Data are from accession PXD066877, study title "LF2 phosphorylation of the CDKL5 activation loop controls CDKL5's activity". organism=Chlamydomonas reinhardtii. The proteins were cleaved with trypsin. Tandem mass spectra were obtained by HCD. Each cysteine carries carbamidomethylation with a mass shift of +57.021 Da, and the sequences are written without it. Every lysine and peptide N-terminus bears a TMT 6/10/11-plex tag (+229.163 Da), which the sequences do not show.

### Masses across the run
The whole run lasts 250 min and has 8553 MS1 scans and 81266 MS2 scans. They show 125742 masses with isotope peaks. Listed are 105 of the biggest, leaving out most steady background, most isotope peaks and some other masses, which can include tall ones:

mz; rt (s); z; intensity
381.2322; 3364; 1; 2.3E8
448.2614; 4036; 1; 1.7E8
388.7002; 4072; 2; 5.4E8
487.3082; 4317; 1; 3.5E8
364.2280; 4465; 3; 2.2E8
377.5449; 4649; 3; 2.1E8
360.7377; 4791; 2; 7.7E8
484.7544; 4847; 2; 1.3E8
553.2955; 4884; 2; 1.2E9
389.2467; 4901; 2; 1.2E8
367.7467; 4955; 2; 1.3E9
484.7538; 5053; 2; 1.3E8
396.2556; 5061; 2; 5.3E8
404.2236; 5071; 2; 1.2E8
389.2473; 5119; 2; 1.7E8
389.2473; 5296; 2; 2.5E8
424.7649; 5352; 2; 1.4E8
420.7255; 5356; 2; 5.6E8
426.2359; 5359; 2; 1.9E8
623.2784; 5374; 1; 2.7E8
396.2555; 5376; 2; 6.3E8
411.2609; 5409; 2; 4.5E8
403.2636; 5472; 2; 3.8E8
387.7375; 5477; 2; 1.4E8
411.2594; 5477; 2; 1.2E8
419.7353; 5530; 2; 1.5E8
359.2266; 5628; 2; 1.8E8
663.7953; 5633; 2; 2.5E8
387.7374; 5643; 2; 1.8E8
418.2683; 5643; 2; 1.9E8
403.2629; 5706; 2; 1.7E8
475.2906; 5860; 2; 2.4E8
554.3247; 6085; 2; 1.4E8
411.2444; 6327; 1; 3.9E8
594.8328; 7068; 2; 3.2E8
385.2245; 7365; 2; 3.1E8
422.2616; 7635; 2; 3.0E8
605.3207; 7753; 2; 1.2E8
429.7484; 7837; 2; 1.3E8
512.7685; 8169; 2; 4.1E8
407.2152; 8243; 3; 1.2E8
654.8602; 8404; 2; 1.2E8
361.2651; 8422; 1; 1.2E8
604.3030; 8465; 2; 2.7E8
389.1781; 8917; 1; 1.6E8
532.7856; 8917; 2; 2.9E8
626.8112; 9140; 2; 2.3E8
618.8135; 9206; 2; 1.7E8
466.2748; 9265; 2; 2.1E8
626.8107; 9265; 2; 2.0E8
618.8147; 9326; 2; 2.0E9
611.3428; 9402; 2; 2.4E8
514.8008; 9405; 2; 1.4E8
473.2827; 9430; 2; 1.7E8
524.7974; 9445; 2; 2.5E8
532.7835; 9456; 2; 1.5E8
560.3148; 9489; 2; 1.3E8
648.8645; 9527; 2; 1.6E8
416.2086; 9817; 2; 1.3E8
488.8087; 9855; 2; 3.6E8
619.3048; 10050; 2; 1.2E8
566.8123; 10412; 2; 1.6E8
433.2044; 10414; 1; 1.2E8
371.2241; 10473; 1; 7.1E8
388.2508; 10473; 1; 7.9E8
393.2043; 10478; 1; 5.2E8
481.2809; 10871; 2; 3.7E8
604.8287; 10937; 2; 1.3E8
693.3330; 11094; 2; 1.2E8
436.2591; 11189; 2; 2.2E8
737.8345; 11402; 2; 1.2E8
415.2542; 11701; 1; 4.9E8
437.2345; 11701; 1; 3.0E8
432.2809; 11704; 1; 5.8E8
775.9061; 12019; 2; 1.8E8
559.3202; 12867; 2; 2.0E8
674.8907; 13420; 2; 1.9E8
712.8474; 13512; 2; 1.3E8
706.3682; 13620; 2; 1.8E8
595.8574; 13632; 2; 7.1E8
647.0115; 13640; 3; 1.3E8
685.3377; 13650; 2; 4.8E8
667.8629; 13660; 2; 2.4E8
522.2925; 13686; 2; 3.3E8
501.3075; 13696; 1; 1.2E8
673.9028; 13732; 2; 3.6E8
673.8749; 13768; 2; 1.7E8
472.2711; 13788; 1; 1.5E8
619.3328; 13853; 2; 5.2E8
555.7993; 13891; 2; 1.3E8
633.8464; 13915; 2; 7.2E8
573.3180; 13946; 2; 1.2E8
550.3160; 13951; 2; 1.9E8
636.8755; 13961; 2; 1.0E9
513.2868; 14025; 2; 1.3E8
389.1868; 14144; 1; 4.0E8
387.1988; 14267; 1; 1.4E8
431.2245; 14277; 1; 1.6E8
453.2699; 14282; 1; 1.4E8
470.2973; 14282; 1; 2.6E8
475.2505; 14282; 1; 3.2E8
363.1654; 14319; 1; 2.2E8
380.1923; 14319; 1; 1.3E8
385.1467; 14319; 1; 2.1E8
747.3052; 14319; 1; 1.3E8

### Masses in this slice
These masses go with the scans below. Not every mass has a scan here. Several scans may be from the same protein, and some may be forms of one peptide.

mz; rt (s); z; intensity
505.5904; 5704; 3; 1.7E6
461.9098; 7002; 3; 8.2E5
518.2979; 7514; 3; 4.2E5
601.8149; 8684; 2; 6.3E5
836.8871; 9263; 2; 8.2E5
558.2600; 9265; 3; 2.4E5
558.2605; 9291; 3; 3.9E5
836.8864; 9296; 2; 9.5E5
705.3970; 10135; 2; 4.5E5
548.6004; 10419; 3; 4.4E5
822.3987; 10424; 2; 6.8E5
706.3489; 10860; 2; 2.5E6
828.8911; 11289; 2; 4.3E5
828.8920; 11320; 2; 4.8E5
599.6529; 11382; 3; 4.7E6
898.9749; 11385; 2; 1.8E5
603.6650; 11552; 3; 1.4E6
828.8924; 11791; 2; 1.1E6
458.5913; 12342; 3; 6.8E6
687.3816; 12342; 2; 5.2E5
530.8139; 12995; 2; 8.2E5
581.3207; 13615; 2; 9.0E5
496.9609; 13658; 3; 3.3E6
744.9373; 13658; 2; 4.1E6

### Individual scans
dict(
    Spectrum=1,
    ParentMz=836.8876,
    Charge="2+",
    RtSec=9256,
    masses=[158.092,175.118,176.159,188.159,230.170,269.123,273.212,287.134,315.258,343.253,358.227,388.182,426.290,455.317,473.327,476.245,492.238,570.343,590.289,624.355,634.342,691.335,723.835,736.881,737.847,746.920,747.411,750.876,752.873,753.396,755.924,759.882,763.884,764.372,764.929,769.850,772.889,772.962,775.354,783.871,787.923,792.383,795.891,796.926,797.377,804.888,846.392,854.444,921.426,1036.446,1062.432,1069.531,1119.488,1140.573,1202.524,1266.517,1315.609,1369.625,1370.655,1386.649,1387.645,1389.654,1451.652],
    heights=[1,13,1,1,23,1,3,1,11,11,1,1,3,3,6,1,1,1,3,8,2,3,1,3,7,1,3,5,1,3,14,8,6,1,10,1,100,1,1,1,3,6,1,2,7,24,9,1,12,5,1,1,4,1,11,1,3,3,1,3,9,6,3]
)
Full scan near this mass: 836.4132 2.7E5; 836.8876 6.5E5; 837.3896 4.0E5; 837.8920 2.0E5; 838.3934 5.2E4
Candidate: LM[+15.9949]M[+15.9949]DETTNATER
Chance of being right: 0.99
Peaks accounted for: y(1)-NH3 158.09 | y(1) 175.12 | tag ion 230.17 | y(2)-NH3 287.13 | a(1) 315.26 | b(1) 343.25 | y(3)-NH3 388.18 | b(2)-CH4SO 426.29 | y(4) 476.25 | y(5) 590.29 | y(6) 691.34 | y(7)-NH3 775.35 | y(7) 792.38 | prec-CH4SO(2+) 804.89 | y(8) 921.43 | y(9) 1036.45 | y(10)-CH4SO 1119.49 | y(11)-CH4SO 1266.52 | b(10) 1369.63

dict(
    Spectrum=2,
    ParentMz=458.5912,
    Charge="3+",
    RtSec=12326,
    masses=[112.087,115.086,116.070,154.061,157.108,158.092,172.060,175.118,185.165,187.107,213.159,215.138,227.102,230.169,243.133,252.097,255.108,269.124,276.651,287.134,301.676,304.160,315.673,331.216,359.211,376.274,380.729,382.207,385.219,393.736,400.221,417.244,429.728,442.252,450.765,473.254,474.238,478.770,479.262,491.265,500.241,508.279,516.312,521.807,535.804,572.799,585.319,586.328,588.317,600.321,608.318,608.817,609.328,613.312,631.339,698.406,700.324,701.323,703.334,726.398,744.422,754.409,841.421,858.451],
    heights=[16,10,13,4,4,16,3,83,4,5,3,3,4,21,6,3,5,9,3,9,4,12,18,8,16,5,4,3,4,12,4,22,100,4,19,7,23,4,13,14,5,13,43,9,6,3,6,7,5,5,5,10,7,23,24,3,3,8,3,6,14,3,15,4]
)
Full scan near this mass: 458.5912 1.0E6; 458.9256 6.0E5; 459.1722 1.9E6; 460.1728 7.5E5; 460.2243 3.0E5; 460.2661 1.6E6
Candidate: EDRLDVLER
Chance of being right: 0.99
Peaks accounted for: R-NH3 immonium 112.09 | y(1)-H2O 157.11 | y(1)-NH3 158.09 | y(1) 175.12 | internal-VL-CO 185.17 | internal-VL 213.16 | internal-LE-CO 215.14 | tag ion 230.17 | internal-LE 243.13 | y(2)-NH3 287.13 | y(2) 304.16 | b(3)(2+) 315.67 | a(1) 331.22 | b(1) 359.21 | internal-DRL 385.22 | y(3)-NH3 400.22 | y(3) 417.24 | b(5)(2+) 429.73 | y(7)-NH3(2+) 442.25 | y(7)(2+) 450.77 | b(2) 474.24 | b(6)(2+) 479.26 | internal-DRLD 500.24 | y(8)(2+) 508.28 | y(4) 516.31 | b(7)(2+) 535.80 | b(8)(2+) 600.32 | b(3)-NH3 613.31 | y(5) 631.34 | b(4)-NH3 726.40 | y(6) 744.42 | b(5)-NH3 841.42 | b(5) 858.45

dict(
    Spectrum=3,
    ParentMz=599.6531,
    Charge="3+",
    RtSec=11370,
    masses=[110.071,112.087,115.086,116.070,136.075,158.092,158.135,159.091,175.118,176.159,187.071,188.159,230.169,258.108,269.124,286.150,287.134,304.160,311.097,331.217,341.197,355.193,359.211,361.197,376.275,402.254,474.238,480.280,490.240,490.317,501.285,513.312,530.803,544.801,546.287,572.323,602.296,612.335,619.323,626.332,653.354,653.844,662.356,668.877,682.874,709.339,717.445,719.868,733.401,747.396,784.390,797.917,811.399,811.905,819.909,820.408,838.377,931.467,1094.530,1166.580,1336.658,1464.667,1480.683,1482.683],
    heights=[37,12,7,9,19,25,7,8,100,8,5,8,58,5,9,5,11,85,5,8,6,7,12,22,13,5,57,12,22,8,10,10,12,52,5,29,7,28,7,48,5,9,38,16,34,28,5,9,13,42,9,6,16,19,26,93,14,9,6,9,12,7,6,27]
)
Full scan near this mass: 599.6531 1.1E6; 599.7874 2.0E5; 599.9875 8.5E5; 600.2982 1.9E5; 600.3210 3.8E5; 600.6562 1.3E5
Candidate: EDQKEYLEER
Chance of being right: 0.99
Peaks accounted for: R-NH3 immonium 112.09 | Y immonium 136.08 | y(1)-NH3 158.09 | y(1) 175.12 | tag ion 230.17 | y(2)-H2O 286.15 | y(2)-NH3 287.13 | y(2) 304.16 | a(1) 331.22 | b(1) 359.21 | b(2) 474.24 | b(4)(2+) 480.28 | b(5)(2+) 544.80 | y(4) 546.29 | b(3) 602.30 | b(6)(2+) 626.33 | y(8)-H2O(2+) 653.35 | y(8)-NH3(2+) 653.84 | y(8)(2+) 662.36 | b(7)(2+) 682.87 | y(9)(2+) 719.87 | b(8)(2+) 747.40

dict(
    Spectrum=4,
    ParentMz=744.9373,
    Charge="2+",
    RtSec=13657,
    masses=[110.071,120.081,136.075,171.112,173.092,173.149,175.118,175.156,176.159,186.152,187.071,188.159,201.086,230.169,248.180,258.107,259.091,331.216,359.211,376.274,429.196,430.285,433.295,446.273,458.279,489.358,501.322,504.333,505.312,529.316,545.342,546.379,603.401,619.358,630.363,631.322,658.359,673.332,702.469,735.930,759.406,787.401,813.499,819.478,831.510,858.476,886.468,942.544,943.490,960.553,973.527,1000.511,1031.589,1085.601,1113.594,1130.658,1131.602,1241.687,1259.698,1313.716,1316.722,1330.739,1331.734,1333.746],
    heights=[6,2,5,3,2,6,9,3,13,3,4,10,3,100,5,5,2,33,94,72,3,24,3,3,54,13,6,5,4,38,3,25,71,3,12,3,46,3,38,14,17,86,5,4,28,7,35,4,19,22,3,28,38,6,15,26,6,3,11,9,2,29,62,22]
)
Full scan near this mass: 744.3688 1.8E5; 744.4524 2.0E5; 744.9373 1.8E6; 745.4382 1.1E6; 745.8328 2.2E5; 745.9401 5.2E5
Candidate: EVAEEVGGLK
Chance of being right: 0.99
Peaks accounted for: internal-VA 171.11 | internal-AE-CO 173.09 | internal-AE 201.09 | tag ion 230.17 | internal-EE 259.09 | a(1) 331.22 | b(1) 359.21 | y(1) 376.27 | internal-VAEE 429.20 | a(2) 430.29 | b(2) 458.28 | y(2) 489.36 | a(3) 501.32 | b(3) 529.32 | y(3) 546.38 | y(4) 603.40 | a(4) 630.36 | b(4) 658.36 | y(5) 702.47 | prec-H2O(2+) 735.93 | a(5) 759.41 | b(5) 787.40 | y(6)-H2O 813.50 | y(6) 831.51 | a(6) 858.48 | b(6) 886.47 | y(7)-H2O 942.54 | b(7) 943.49 | y(7) 960.55 | b(8) 1000.51 | y(8) 1031.59 | a(9) 1085.60 | b(9) 1113.59 | y(9) 1130.66

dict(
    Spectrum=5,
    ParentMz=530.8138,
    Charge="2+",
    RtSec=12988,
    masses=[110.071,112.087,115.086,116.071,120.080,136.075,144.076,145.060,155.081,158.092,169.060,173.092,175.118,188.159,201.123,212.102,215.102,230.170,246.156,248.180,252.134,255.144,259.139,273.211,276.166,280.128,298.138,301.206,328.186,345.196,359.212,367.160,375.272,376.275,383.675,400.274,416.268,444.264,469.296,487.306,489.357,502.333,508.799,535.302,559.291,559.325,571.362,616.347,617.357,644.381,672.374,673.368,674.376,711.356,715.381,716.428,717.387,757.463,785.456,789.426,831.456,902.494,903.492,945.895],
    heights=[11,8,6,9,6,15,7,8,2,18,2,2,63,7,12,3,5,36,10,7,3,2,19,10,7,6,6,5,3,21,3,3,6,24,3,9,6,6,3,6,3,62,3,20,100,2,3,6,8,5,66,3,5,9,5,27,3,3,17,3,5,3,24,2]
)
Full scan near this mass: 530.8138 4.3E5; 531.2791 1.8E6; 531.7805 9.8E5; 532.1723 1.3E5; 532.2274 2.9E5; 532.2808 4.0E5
Candidate: DVDLITR
Chance of being right: 0.95
Peaks accounted for: R-NH3 immonium 112.09 | y(1)-NH3 158.09 | y(1) 175.12 | internal-VD 215.10 | tag ion 230.17 | y(2)-NH3 259.14 | y(2) 276.17 | internal-VDL 328.19 | b(1) 345.20 | a(2) 416.27 | b(2) 444.26 | y(4) 502.33 | b(3) 559.29 | y(5) 617.36 | a(4) 644.38 | b(4) 672.37 | y(6) 716.43 | a(5) 757.46 | b(5) 785.46
Probably mixed in: AVSEGQAASALEAR/3 at m/z 530.29, with y(2) 246.16 | b(2) 400.27 | b(3) 487.31 | b(4) 616.35 | b(5) 673.37 | y(7) 717.39

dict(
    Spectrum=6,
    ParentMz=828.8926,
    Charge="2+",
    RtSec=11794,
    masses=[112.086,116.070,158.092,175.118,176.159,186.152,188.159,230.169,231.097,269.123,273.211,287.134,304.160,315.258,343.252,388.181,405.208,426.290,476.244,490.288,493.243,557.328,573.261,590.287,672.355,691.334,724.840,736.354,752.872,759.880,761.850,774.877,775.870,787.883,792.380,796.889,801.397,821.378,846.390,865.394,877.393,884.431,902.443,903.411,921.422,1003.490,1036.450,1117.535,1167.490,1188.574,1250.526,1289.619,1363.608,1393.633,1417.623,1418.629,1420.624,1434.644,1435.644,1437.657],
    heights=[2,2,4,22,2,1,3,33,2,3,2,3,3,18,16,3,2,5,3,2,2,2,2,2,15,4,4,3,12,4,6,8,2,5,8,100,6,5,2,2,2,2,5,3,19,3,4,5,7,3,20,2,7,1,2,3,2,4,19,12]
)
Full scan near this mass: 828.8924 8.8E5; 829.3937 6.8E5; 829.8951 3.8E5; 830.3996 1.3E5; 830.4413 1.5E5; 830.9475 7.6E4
Against scan 1, the neutral mass is about 15.99 Da lighter. Recurring here: that scan's b(1), y(1), y(4), y(5), y(6), y(7), y(8) and y(9).
Candidate: LM[+15.9949]MDETTNATER
Chance of being right: 0.99
Peaks accounted for: R-NH3 immonium 112.09 | y(1)-NH3 158.09 | y(1) 175.12 | tag ion 230.17 | y(2)-NH3 287.13 | y(2) 304.16 | a(1) 315.26 | b(1) 343.25 | y(3)-NH3 388.18 | y(3) 405.21 | b(2)-CH4SO 426.29 | y(4) 476.24 | b(2) 490.29 | b(3)-CH4SO 557.33 | y(5)-NH3 573.26 | y(5) 590.29 | b(4)-CH4SO 672.36 | y(6) 691.33 | b(4) 736.35 | y(7) 792.38 | prec-CH4SO(2+) 796.89 | b(5)-CH4SO 801.40 | b(5) 865.39 | b(6)-CH4SO 902.44 | y(8)-H2O 903.41 | y(8) 921.42 | b(7)-CH4SO 1003.49 | y(9) 1036.45 | b(8)-CH4SO 1117.54 | y(10) 1167.49 | b(9)-CH4SO 1188.57 | y(11)-CH4SO 1250.53 | b(10)-CH4SO 1289.62

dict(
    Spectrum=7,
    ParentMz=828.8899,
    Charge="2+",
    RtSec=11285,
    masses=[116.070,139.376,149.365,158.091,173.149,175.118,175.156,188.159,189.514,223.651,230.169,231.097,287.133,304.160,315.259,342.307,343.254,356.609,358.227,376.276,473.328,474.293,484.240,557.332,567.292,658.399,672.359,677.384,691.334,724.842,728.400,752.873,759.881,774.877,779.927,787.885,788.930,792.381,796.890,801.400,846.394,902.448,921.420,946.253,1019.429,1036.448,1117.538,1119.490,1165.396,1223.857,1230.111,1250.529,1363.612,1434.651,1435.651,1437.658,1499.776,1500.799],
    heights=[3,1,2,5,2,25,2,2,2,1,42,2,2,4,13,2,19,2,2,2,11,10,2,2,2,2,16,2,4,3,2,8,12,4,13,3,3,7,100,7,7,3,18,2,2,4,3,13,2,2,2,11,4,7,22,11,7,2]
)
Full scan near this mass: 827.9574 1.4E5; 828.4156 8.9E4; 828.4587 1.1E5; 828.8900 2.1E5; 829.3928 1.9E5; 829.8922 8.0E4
The same precursor as scan 6, but 8 min earlier. A modification may sit on another residue here, which would move the fragments between the two sites. The peaks in common include scan 6's b(1), y(1), y(2), y(6), y(7), y(8) and y(9).
Candidate: LMM[+15.9949]DETTNATER
Chance of being right: 0.98
Peaks accounted for: y(1)-NH3 158.09 | y(1) 175.12 | tag ion 230.17 | y(2)-NH3 287.13 | y(2) 304.16 | a(1) 315.26 | b(1) 343.25 | b(2) 474.29 | b(3)-CH4SO 557.33 | b(4)-CH4SO 672.36 | y(6) 691.33 | y(7) 792.38 | prec-CH4SO(2+) 796.89 | b(5)-CH4SO 801.40 | b(6)-CH4SO 902.45 | y(8) 921.42 | y(9)-NH3 1019.43 | y(9) 1036.45 | b(8)-CH4SO 1117.54 | y(10)-CH4SO 1119.49 | y(11)-CH4SO 1250.53

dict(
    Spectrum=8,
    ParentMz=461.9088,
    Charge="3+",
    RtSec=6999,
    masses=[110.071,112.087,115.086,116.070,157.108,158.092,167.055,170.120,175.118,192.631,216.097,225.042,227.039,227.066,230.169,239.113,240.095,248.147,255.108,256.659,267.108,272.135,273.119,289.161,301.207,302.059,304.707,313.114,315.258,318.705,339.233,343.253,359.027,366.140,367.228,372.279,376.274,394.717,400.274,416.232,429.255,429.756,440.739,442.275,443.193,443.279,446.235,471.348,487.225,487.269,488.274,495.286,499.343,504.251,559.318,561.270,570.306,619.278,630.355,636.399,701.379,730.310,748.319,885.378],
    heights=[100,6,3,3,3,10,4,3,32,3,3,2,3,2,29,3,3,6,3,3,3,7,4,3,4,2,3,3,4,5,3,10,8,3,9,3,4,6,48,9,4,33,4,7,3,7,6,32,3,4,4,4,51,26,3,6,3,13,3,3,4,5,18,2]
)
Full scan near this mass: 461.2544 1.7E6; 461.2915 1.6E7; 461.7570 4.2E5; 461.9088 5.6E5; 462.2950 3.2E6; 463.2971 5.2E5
Candidate: LGVHEDSQNR
Chance of being right: 0.99
Peaks accounted for: H immonium 110.07 | R-NH3 immonium 112.09 | y(1)-H2O 157.11 | y(1)-NH3 158.09 | y(1) 175.12 | internal-SQ 216.10 | tag ion 230.17 | internal-HE-CO 239.11 | internal-HE 267.11 | y(2)-NH3 272.14 | y(2) 289.16 | a(1) 315.26 | b(4)(2+) 318.71 | b(1) 343.25 | a(2) 372.28 | b(2) 400.27 | b(6)(2+) 440.74 | y(7)(2+) 443.19 | a(3) 471.35 | y(4)-NH3 487.23 | b(3) 499.34 | y(4) 504.25 | y(5) 619.28 | b(4) 636.40 | y(6)-H2O 730.31 | y(6) 748.32 | y(7) 885.38

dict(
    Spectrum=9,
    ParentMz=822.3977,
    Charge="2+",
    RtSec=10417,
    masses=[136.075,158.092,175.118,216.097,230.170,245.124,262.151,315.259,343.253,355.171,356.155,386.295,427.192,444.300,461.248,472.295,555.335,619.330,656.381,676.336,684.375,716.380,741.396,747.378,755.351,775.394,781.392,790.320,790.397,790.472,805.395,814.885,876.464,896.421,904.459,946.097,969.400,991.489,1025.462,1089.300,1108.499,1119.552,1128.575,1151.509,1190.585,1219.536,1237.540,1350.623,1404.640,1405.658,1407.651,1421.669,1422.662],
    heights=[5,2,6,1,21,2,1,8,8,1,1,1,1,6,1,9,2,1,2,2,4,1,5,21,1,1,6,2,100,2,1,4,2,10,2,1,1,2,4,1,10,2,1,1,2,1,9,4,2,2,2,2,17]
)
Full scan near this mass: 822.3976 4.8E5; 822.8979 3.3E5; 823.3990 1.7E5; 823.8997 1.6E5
Candidate: LEM[+15.9949]EGYSQAQSR
Chance of being right: 0.99
Peaks accounted for: Y immonium 136.08 | y(1)-NH3 158.09 | y(1) 175.12 | tag ion 230.17 | y(2)-NH3 245.12 | y(2) 262.15 | a(1) 315.26 | b(1) 343.25 | a(2) 444.30 | y(4) 461.25 | b(2) 472.30 | b(3)-CH4SO 555.34 | b(3) 619.33 | y(6) 676.34 | b(4)-CH4SO 684.38 | b(5)-CH4SO 741.40 | prec-CH4SO(2+) 790.40 | b(5) 805.40 | y(8) 896.42 | b(6)-CH4SO 904.46 | b(7)-CH4SO 991.49 | y(9) 1025.46 | y(10)-CH4SO 1108.50 | b(8)-CH4SO 1119.55 | b(9)-CH4SO 1190.59 | y(11)-CH4SO 1237.54

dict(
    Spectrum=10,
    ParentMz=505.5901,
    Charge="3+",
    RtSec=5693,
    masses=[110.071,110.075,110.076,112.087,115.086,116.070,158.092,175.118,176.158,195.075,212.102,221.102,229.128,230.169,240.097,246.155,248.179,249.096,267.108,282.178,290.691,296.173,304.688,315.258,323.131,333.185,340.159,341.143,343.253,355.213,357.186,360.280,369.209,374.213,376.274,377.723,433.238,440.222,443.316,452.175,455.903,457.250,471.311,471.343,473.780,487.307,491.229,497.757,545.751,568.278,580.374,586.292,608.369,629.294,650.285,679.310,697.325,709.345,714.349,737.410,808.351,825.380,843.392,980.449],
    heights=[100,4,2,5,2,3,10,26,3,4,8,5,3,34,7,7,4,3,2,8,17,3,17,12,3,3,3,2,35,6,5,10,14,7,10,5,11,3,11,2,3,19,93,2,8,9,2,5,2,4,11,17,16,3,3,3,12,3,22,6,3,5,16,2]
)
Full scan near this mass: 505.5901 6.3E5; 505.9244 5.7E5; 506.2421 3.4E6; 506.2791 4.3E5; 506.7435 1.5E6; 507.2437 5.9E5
Candidate: LQHEQEM[+15.9949]QAR
Chance of being right: 0.99
Peaks accounted for: H immonium 110.07 | R-NH3 immonium 112.09 | y(1)-NH3 158.09 | y(1) 175.12 | y(2)-NH3 229.13 | tag ion 230.17 | y(2) 246.16 | internal-HE-H2O 249.10 | internal-HE 267.11 | b(3)-NH3(2+) 296.17 | b(3)(2+) 304.69 | a(1) 315.26 | b(1) 343.25 | y(3)-NH3 357.19 | b(4)(2+) 369.21 | y(3) 374.21 | b(5)(2+) 433.24 | a(2) 443.32 | y(4)-CH4SO 457.25 | b(2) 471.31 | b(6)(2+) 497.76 | a(3) 580.37 | y(5)-CH4SO 586.29 | b(3) 608.37 | y(5) 650.29 | y(6)-CH4SO 714.35 | b(4) 737.41 | y(7)-CH4SO 843.39 | y(8)-CH4SO 980.45

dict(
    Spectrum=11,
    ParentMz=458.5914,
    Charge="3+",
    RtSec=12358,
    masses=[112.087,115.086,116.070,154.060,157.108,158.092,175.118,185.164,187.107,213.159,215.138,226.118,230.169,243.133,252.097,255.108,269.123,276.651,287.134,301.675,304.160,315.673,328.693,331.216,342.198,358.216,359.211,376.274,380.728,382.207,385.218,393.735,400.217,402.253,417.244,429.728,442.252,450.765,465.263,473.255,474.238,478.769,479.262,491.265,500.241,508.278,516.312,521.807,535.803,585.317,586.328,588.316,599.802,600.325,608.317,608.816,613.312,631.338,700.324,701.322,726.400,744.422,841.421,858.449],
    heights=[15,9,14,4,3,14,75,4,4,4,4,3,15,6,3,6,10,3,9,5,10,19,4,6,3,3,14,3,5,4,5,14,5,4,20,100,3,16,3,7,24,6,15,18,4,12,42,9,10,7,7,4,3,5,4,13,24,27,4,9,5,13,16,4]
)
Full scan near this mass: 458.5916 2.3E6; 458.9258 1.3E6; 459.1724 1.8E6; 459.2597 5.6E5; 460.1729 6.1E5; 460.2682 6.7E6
Same precursor as scan 2. Shared peaks include that scan's y(1), y(2), y(3), y(4), y(5), y(6), y(7)(2+) and y(8)(2+).
Candidate: EDRLDVLER
Chance of being right: 0.99
Peaks accounted for: R-NH3 immonium 112.09 | y(1)-H2O 157.11 | y(1)-NH3 158.09 | y(1) 175.12 | internal-VL-CO 185.16 | internal-VL 213.16 | internal-LE-CO 215.14 | tag ion 230.17 | internal-LE 243.13 | y(2)-NH3 287.13 | y(2) 304.16 | b(3)(2+) 315.67 | a(1) 331.22 | internal-VLE 342.20 | b(1) 359.21 | internal-DRL 385.22 | y(3)-NH3 400.22 | y(3) 417.24 | b(5)(2+) 429.73 | y(7)-NH3(2+) 442.25 | y(7)(2+) 450.77 | b(2) 474.24 | b(6)(2+) 479.26 | internal-DRLD 500.24 | y(8)(2+) 508.28 | y(4) 516.31 | b(7)(2+) 535.80 | b(8)(2+) 600.33 | b(3)-NH3 613.31 | y(5) 631.34 | b(4)-NH3 726.40 | y(6) 744.42 | b(5)-NH3 841.42 | b(5) 858.45

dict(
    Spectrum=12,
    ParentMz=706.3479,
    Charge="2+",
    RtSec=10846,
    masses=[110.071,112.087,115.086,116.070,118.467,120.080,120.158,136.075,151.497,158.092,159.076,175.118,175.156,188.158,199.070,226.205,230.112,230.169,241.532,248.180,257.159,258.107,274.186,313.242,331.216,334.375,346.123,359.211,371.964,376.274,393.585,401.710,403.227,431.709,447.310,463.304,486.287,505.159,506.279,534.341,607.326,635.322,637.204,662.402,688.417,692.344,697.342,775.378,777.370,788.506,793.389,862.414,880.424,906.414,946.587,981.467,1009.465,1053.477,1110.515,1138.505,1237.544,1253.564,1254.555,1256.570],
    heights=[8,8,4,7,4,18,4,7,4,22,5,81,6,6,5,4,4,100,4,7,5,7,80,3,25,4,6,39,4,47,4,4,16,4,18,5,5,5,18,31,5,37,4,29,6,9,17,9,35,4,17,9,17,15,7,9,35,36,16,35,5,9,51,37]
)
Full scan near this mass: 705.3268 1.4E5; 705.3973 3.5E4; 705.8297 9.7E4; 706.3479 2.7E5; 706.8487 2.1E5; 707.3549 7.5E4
Candidate: EFEGTSEEVR
Chance of being right: 0.99
Peaks accounted for: R-NH3 immonium 112.09 | F immonium 120.08 | y(1)-NH3 158.09 | internal-GT 159.08 | y(1) 175.12 | tag ion 230.17 | y(2)-NH3 257.16 | y(2) 274.19 | a(1) 331.22 | internal-SEE 346.12 | b(1) 359.21 | y(3) 403.23 | b(2) 506.28 | a(3) 607.33 | b(3) 635.32 | b(4) 692.34 | prec-H2O(2+) 697.34 | b(5)-H2O 775.38 | y(7) 777.37 | b(5) 793.39 | b(6)-H2O 862.41 | b(6) 880.42 | y(8) 906.41 | a(7) 981.47 | b(7) 1009.47 | y(9) 1053.48 | a(8) 1110.52 | b(8) 1138.51

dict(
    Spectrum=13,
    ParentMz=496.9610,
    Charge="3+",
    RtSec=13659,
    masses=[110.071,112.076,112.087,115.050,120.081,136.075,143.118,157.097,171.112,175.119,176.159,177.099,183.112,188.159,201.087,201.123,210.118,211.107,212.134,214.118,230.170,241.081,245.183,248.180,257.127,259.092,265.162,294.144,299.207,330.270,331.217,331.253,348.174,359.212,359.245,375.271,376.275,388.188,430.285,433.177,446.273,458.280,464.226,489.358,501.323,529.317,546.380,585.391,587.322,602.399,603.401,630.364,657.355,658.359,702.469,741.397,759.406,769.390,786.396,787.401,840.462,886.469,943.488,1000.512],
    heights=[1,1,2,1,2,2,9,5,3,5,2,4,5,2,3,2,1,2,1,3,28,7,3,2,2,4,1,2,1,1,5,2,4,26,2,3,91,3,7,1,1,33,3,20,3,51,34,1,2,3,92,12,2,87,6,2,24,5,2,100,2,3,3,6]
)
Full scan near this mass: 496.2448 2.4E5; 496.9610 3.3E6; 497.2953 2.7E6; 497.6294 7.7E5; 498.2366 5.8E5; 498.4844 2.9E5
Same neutral mass as scan 4, in a different charge state and at about the same time. Recurring here: scan 4's b(6), b(7), b(8), y(1), y(2), y(3), y(4) and y(5).
Candidate: EVAEEVGGLK
Chance of being right: 0.99
Peaks accounted for: internal-GG 115.05 | internal-VA-CO 143.12 | internal-VG 157.10 | internal-VA 171.11 | internal-AE 201.09 | internal-VGG 214.12 | tag ion 230.17 | internal-EE-H2O 241.08 | y(2)(2+) 245.18 | internal-EE 259.09 | a(1) 331.22 | b(1) 359.21 | y(1)-NH3 359.25 | y(1) 376.28 | a(2) 430.29 | b(2) 458.28 | y(2) 489.36 | a(3) 501.32 | b(3) 529.32 | y(3) 546.38 | y(4)-H2O 585.39 | y(4) 603.40 | a(4) 630.36 | b(4) 658.36 | y(5) 702.47 | a(5) 759.41 | b(5)-H2O 769.39 | b(5) 787.40 | b(6) 886.47 | b(7) 943.49 | b(8) 1000.51

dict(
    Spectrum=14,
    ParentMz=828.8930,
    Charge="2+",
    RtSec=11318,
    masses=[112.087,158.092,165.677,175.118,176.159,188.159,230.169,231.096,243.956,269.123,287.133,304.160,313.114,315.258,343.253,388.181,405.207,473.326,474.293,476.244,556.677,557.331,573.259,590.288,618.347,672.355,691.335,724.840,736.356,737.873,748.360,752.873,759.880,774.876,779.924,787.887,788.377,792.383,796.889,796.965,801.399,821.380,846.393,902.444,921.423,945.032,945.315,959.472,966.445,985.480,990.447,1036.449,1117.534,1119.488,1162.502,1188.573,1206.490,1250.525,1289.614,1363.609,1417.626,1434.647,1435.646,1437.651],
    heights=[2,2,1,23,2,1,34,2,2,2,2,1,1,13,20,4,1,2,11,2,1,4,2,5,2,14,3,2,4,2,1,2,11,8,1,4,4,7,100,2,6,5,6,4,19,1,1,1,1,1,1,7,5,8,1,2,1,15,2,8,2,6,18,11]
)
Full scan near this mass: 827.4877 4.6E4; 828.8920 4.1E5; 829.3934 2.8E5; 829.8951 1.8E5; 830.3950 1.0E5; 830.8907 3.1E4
The same precursor as scan 6, but 8 min earlier. A modification may sit on another residue here, which would move the fragments between the two sites. Shared peaks include scan 6's y(2), y(3), y(4), y(5), y(6), y(7), y(8) and y(9).
Candidate: LMM[+15.9949]DETTNATER
Chance of being right: 0.98
Peaks accounted for: R-NH3 immonium 112.09 | y(1)-NH3 158.09 | y(1) 175.12 | tag ion 230.17 | y(2)-NH3 287.13 | y(2) 304.16 | a(1) 315.26 | b(1) 343.25 | y(3)-NH3 388.18 | y(3) 405.21 | b(2) 474.29 | y(4) 476.24 | b(3)-CH4SO 557.33 | y(5)-NH3 573.26 | y(5) 590.29 | b(4)-CH4SO 672.36 | y(6) 691.34 | b(4) 736.36 | y(7) 792.38 | prec-CH4SO(2+) 796.89 | b(5)-CH4SO 801.40 | b(6)-CH4SO 902.44 | y(8) 921.42 | b(6) 966.45 | y(9) 1036.45 | b(8)-CH4SO 1117.53 | y(10)-CH4SO 1119.49 | b(9)-CH4SO 1188.57 | y(11)-CH4SO 1250.53 | b(10)-CH4SO 1289.61

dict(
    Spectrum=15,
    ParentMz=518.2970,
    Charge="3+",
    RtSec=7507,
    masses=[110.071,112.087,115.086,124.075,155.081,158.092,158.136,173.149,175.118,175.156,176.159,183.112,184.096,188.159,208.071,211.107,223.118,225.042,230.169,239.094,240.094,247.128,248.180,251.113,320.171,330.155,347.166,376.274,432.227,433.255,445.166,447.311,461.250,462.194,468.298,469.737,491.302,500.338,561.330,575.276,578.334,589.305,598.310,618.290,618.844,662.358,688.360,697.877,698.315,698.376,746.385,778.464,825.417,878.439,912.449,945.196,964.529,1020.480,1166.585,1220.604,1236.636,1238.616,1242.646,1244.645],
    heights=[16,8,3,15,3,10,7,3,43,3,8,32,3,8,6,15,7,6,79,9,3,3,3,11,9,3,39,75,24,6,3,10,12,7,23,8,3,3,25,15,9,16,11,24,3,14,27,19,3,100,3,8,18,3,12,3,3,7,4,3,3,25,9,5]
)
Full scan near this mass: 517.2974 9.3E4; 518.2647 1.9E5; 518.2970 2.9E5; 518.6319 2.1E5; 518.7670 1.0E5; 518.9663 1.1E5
Candidate: SDADKSDK
Chance of being right: 0.90
Peaks accounted for: tag ion 230.17 | y(1) 376.27 | b(2) 432.23 | y(4)(2+) 468.30 | y(2) 491.30 | y(6)(2+) 561.33 | y(3) 578.33 | b(7)(2+) 589.31 | b(4) 618.29 | y(7)(2+) 618.84

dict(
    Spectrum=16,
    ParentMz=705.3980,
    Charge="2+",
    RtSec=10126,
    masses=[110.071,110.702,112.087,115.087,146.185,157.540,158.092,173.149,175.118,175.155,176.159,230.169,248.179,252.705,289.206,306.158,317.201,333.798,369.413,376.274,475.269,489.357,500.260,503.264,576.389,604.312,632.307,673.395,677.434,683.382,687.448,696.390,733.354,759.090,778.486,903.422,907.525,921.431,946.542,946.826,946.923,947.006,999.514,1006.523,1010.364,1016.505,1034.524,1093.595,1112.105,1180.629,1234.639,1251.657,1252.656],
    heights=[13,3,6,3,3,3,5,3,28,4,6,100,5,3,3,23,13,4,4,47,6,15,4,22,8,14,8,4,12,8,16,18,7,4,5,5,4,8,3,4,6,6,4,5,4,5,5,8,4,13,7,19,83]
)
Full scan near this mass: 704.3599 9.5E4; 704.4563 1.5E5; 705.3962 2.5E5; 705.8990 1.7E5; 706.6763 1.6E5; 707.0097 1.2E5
Candidate: SGEETTSLK
Chance of being right: 0.99
Peaks accounted for: tag ion 230.17 | a(1) 289.21 | b(1) 317.20 | y(1) 376.27 | a(3) 475.27 | y(2) 489.36 | b(3) 503.26 | y(3) 576.39 | a(4) 604.31 | b(4) 632.31 | y(4) 677.43 | prec-H2O(2+) 696.39 | b(5) 733.35 | y(5) 778.49 | b(7)-H2O 903.42 | y(6) 907.53 | b(7) 921.43 | a(8) 1006.52 | b(8)-H2O 1016.51 | b(8) 1034.52 | y(8) 1093.60

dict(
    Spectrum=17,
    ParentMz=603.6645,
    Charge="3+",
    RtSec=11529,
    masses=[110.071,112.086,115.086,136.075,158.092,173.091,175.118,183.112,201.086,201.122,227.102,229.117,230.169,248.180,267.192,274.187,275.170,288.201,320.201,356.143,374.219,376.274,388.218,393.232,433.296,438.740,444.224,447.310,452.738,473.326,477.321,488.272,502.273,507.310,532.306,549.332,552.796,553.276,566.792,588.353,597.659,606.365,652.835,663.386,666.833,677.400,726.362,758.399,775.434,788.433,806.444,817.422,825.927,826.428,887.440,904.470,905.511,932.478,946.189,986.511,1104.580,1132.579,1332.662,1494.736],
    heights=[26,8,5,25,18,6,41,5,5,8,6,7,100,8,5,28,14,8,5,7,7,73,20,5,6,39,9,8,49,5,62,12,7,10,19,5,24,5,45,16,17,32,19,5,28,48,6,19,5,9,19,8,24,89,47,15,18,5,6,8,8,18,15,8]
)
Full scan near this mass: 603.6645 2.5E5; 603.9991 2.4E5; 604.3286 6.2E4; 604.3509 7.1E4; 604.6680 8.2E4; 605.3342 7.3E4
Candidate: YRPEEVEAETK
Chance of being right: 0.99
Peaks accounted for: R-NH3 immonium 112.09 | Y immonium 136.08 | internal-EA-CO 173.09 | internal-EA 201.09 | internal-EV-CO 201.12 | internal-PE 227.10 | internal-EV 229.12 | tag ion 230.17 | b(2)(2+) 275.17 | internal-PEE 356.14 | y(1) 376.27 | b(4)(2+) 388.22 | b(1) 393.23 | b(5)-NH3(2+) 444.22 | b(5)(2+) 452.74 | y(2) 477.32 | b(6)(2+) 502.27 | b(2)-NH3 532.31 | b(2) 549.33 | b(7)(2+) 566.79 | y(3)-H2O 588.35 | prec-H2O(3+) 597.66 | y(3) 606.37 | b(9)(2+) 666.83 | y(4) 677.40 | b(4)-NH3 758.40 | b(4) 775.43 | y(5)-H2O 788.43 | y(5) 806.44 | b(5)-NH3 887.44 | b(5) 904.47 | y(6) 905.51 | b(6)-NH3 986.51 | a(7) 1104.58 | b(7) 1132.58 | b(9) 1332.66

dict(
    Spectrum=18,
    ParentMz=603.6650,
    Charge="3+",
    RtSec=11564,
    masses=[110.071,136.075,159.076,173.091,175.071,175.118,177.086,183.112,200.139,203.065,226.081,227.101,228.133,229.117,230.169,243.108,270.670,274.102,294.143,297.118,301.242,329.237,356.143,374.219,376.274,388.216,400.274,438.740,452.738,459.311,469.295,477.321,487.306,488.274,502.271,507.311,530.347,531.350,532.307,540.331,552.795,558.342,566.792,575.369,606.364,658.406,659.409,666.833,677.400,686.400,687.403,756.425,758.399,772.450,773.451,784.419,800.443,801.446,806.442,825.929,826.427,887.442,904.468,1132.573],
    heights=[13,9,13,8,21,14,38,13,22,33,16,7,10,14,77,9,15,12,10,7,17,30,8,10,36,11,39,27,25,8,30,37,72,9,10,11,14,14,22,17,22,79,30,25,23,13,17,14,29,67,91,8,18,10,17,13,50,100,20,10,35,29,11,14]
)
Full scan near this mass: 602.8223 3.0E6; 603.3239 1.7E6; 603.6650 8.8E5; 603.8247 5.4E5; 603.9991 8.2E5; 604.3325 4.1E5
Same precursor as scan 17. The peaks in common include scan 17's b(7), b(7)(2+), b(9)(2+), y(1), y(2), y(3), y(4) and y(5).
Candidate: YRPEEVEAETK
Chance of being right: 0.99
Peaks accounted for: Y immonium 136.08 | tag ion 230.17 | internal-PEE 356.14 | y(1) 376.27 | b(4)(2+) 388.22 | b(5)(2+) 452.74 | y(2)-H2O 459.31 | y(2) 477.32 | b(6)(2+) 502.27 | b(2)-NH3 532.31 | b(7)(2+) 566.79 | y(3) 606.36 | b(9)(2+) 666.83 | y(4) 677.40 | b(4)-NH3 758.40 | y(5) 806.44 | b(5)-NH3 887.44 | b(5) 904.47 | b(7) 1132.57

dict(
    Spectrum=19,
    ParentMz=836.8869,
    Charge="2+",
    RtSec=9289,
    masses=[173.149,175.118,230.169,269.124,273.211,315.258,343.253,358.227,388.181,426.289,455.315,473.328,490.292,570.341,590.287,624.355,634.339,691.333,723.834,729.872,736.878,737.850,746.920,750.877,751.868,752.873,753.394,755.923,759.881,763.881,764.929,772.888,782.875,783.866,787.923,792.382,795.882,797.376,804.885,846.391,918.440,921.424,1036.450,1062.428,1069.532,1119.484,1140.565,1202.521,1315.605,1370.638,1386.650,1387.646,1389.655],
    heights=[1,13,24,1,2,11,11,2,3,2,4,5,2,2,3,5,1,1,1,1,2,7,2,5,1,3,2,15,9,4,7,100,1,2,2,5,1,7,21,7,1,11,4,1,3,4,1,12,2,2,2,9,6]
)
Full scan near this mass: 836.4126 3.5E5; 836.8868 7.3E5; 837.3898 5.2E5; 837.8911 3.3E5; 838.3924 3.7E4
Same precursor as scan 1. The peaks in common include scan 1's b(1), y(1), y(5), y(6), y(7), y(8) and y(9).
Candidate: LM[+15.9949]M[+15.9949]DETTNATER
Chance of being right: 0.99
Peaks accounted for: y(1) 175.12 | tag ion 230.17 | a(1) 315.26 | b(1) 343.25 | y(3)-NH3 388.18 | b(2)-CH4SO 426.29 | b(2) 490.29 | y(5) 590.29 | y(6) 691.33 | y(7) 792.38 | prec-CH4SO(2+) 804.89 | b(6)-CH4SO 918.44 | y(8) 921.42 | y(9) 1036.45 | y(10)-CH4SO 1119.48

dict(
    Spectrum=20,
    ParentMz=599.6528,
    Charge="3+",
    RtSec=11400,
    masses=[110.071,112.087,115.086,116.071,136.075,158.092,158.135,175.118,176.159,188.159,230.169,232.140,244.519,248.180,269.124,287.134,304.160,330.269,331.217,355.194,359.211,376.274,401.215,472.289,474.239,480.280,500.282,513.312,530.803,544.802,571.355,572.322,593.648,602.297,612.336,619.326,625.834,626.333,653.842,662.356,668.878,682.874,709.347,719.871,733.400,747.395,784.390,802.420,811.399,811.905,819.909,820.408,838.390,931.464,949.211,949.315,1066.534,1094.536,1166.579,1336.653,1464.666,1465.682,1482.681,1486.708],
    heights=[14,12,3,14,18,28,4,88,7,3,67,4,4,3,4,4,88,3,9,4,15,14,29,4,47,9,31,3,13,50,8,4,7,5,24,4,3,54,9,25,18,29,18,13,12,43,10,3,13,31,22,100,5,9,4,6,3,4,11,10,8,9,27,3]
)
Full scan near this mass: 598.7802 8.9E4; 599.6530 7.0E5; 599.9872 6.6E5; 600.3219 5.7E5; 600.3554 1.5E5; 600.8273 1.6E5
The same precursor as scan 3. The peaks in common include scan 3's b(5)(2+), b(6)(2+), b(7)(2+), b(8)(2+), y(1), y(2), y(8)(2+) and y(9)(2+).
Candidate: EDQKEYLEER
Chance of being right: 0.99
Peaks accounted for: R-NH3 immonium 112.09 | Y immonium 136.08 | y(1)-NH3 158.09 | y(1) 175.12 | tag ion 230.17 | y(2)-NH3 287.13 | y(2) 304.16 | a(1) 331.22 | b(1) 359.21 | b(2) 474.24 | b(4)(2+) 480.28 | b(5)(2+) 544.80 | prec-H2O(3+) 593.65 | b(3) 602.30 | b(6)(2+) 626.33 | y(8)-NH3(2+) 653.84 | y(8)(2+) 662.36 | b(7)(2+) 682.87 | y(5) 709.35 | y(9)(2+) 719.87 | b(8)(2+) 747.40 | y(6) 838.39

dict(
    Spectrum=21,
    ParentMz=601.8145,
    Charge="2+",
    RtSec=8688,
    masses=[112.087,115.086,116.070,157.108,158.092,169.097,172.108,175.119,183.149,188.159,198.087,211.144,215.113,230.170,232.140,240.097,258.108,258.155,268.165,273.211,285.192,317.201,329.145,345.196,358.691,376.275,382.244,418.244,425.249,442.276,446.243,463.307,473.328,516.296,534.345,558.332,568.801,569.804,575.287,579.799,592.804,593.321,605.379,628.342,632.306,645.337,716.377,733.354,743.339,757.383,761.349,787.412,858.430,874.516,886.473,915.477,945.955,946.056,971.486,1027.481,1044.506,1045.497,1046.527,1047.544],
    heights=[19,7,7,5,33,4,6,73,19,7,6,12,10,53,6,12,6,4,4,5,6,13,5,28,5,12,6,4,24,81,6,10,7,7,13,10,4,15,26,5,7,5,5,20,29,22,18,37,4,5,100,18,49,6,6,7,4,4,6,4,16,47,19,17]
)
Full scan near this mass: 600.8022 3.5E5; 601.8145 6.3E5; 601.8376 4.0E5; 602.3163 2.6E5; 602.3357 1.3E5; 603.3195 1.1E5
Candidate: DTEGEPLGR
Chance of being right: 0.99
Peaks accounted for: R-NH3 immonium 112.09 | y(1)-H2O 157.11 | y(1)-NH3 158.09 | y(1) 175.12 | internal-PL-CO 183.15 | internal-PL 211.14 | y(2)-NH3 215.11 | tag ion 230.17 | y(2) 232.14 | internal-PLG 268.17 | a(1) 317.20 | b(1) 345.20 | a(2) 418.24 | y(4)-NH3 425.25 | y(4) 442.28 | b(2) 446.24 | b(3) 575.29 | prec-H2O(2+) 592.80 | y(6) 628.34 | b(4) 632.31 | a(5) 733.35 | b(5)-H2O 743.34 | y(7) 757.38 | b(5) 761.35 | y(8) 858.43 | b(7) 971.49

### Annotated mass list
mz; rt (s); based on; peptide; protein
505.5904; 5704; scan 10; LQHEQEM[+15.9949]QAR; Ion transport domain-containing protein (A0A2K3DEN8)
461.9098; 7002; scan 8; LGVHEDSQNR; Histidine kinase/HSP90-like ATPase domain-containing protein (A8J1U1)
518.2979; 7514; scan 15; SDADKSDK; Histidine kinase/HSP90-like ATPase domain-containing protein (A8J1U1)
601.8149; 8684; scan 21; DTEGEPLGR; Histidine kinase/HSP90-like ATPase domain-containing protein (A8J1U1)
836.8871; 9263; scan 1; LM[+15.9949]M[+15.9949]DETTNATER; Uncharacterized protein (A0A2K3DN83)
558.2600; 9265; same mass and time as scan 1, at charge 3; LM[+15.9949]M[+15.9949]DETTNATER; Uncharacterized protein (A0A2K3DN83)
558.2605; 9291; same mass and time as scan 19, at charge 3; LM[+15.9949]M[+15.9949]DETTNATER; Uncharacterized protein (A0A2K3DN83)
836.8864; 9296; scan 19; LM[+15.9949]M[+15.9949]DETTNATER; Uncharacterized protein (A0A2K3DN83)
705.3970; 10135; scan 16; SGEETTSLK; Histidine kinase/HSP90-like ATPase domain-containing protein (A8J1U1)
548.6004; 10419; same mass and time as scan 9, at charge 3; LEM[+15.9949]EGYSQAQSR; Uncharacterized protein (A0A2K3DN83)
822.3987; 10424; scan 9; LEM[+15.9949]EGYSQAQSR; Uncharacterized protein (A0A2K3DN83)
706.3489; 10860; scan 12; EFEGTSEEVR; Uncharacterized protein (A0A2K3DN83)
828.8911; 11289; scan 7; LMM[+15.9949]DETTNATER; Uncharacterized protein (A0A2K3DN83)
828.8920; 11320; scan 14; LMM[+15.9949]DETTNATER; Uncharacterized protein (A0A2K3DN83)
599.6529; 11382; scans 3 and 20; EDQKEYLEER; Histidine kinase/HSP90-like ATPase domain-containing protein (A8J1U1)
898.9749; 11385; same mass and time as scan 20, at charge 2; EDQKEYLEER; Histidine kinase/HSP90-like ATPase domain-containing protein (A8J1U1)
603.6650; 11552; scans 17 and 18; YRPEEVEAETK; Ion transport domain-containing protein (A0A2K3DEN8)
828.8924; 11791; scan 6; LM[+15.9949]MDETTNATER; Uncharacterized protein (A0A2K3DN83)
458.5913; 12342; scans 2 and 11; EDRLDVLER; asparagine--tRNA ligase (A0A2K3DYJ4)
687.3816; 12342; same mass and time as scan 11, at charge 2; EDRLDVLER; asparagine--tRNA ligase (A0A2K3DYJ4)
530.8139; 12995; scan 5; DVDLITR; Uncharacterized protein (A0A2K3DN83)
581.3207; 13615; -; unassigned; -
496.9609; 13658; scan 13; EVAEEVGGLK; asparagine--tRNA ligase (A0A2K3DYJ4)
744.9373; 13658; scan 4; EVAEEVGGLK; asparagine--tRNA ligase (A0A2K3DYJ4)

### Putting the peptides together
- Scans 1, 5, 6, 7, 9, 12, 14 and 19: 4 peptides of Uncharacterized protein (CHLRE_06g268800v5, A0A2K3DN83). These scans cover residues 344-355, 691-700, 800-806 and 895-906 of its 1355 residues.
- Scans 2, 4, 11 and 13: 2 peptides of asparagine--tRNA ligase (CHLRE_03g193800v5, A0A2K3DYJ4). These scans cover residues 12-21 and 431-439 of its 500 residues.
- Scans 3, 8, 15, 16, 20 and 21: 5 peptides of Histidine kinase/HSP90-like ATPase domain-containing protein (CHLRE_09g386750v5, A8J1U1). These scans cover residues 165-173, 183-192, 420-429, 443-451 and 623-630 of its 705 residues.
- Scans 10, 17 and 18: 2 peptides of Ion transport domain-containing protein (CHLRE_09g397142v5, A0A2K3DEN8). These scans cover residues 1240-1250 and 1705-1714 of its 2340 residues.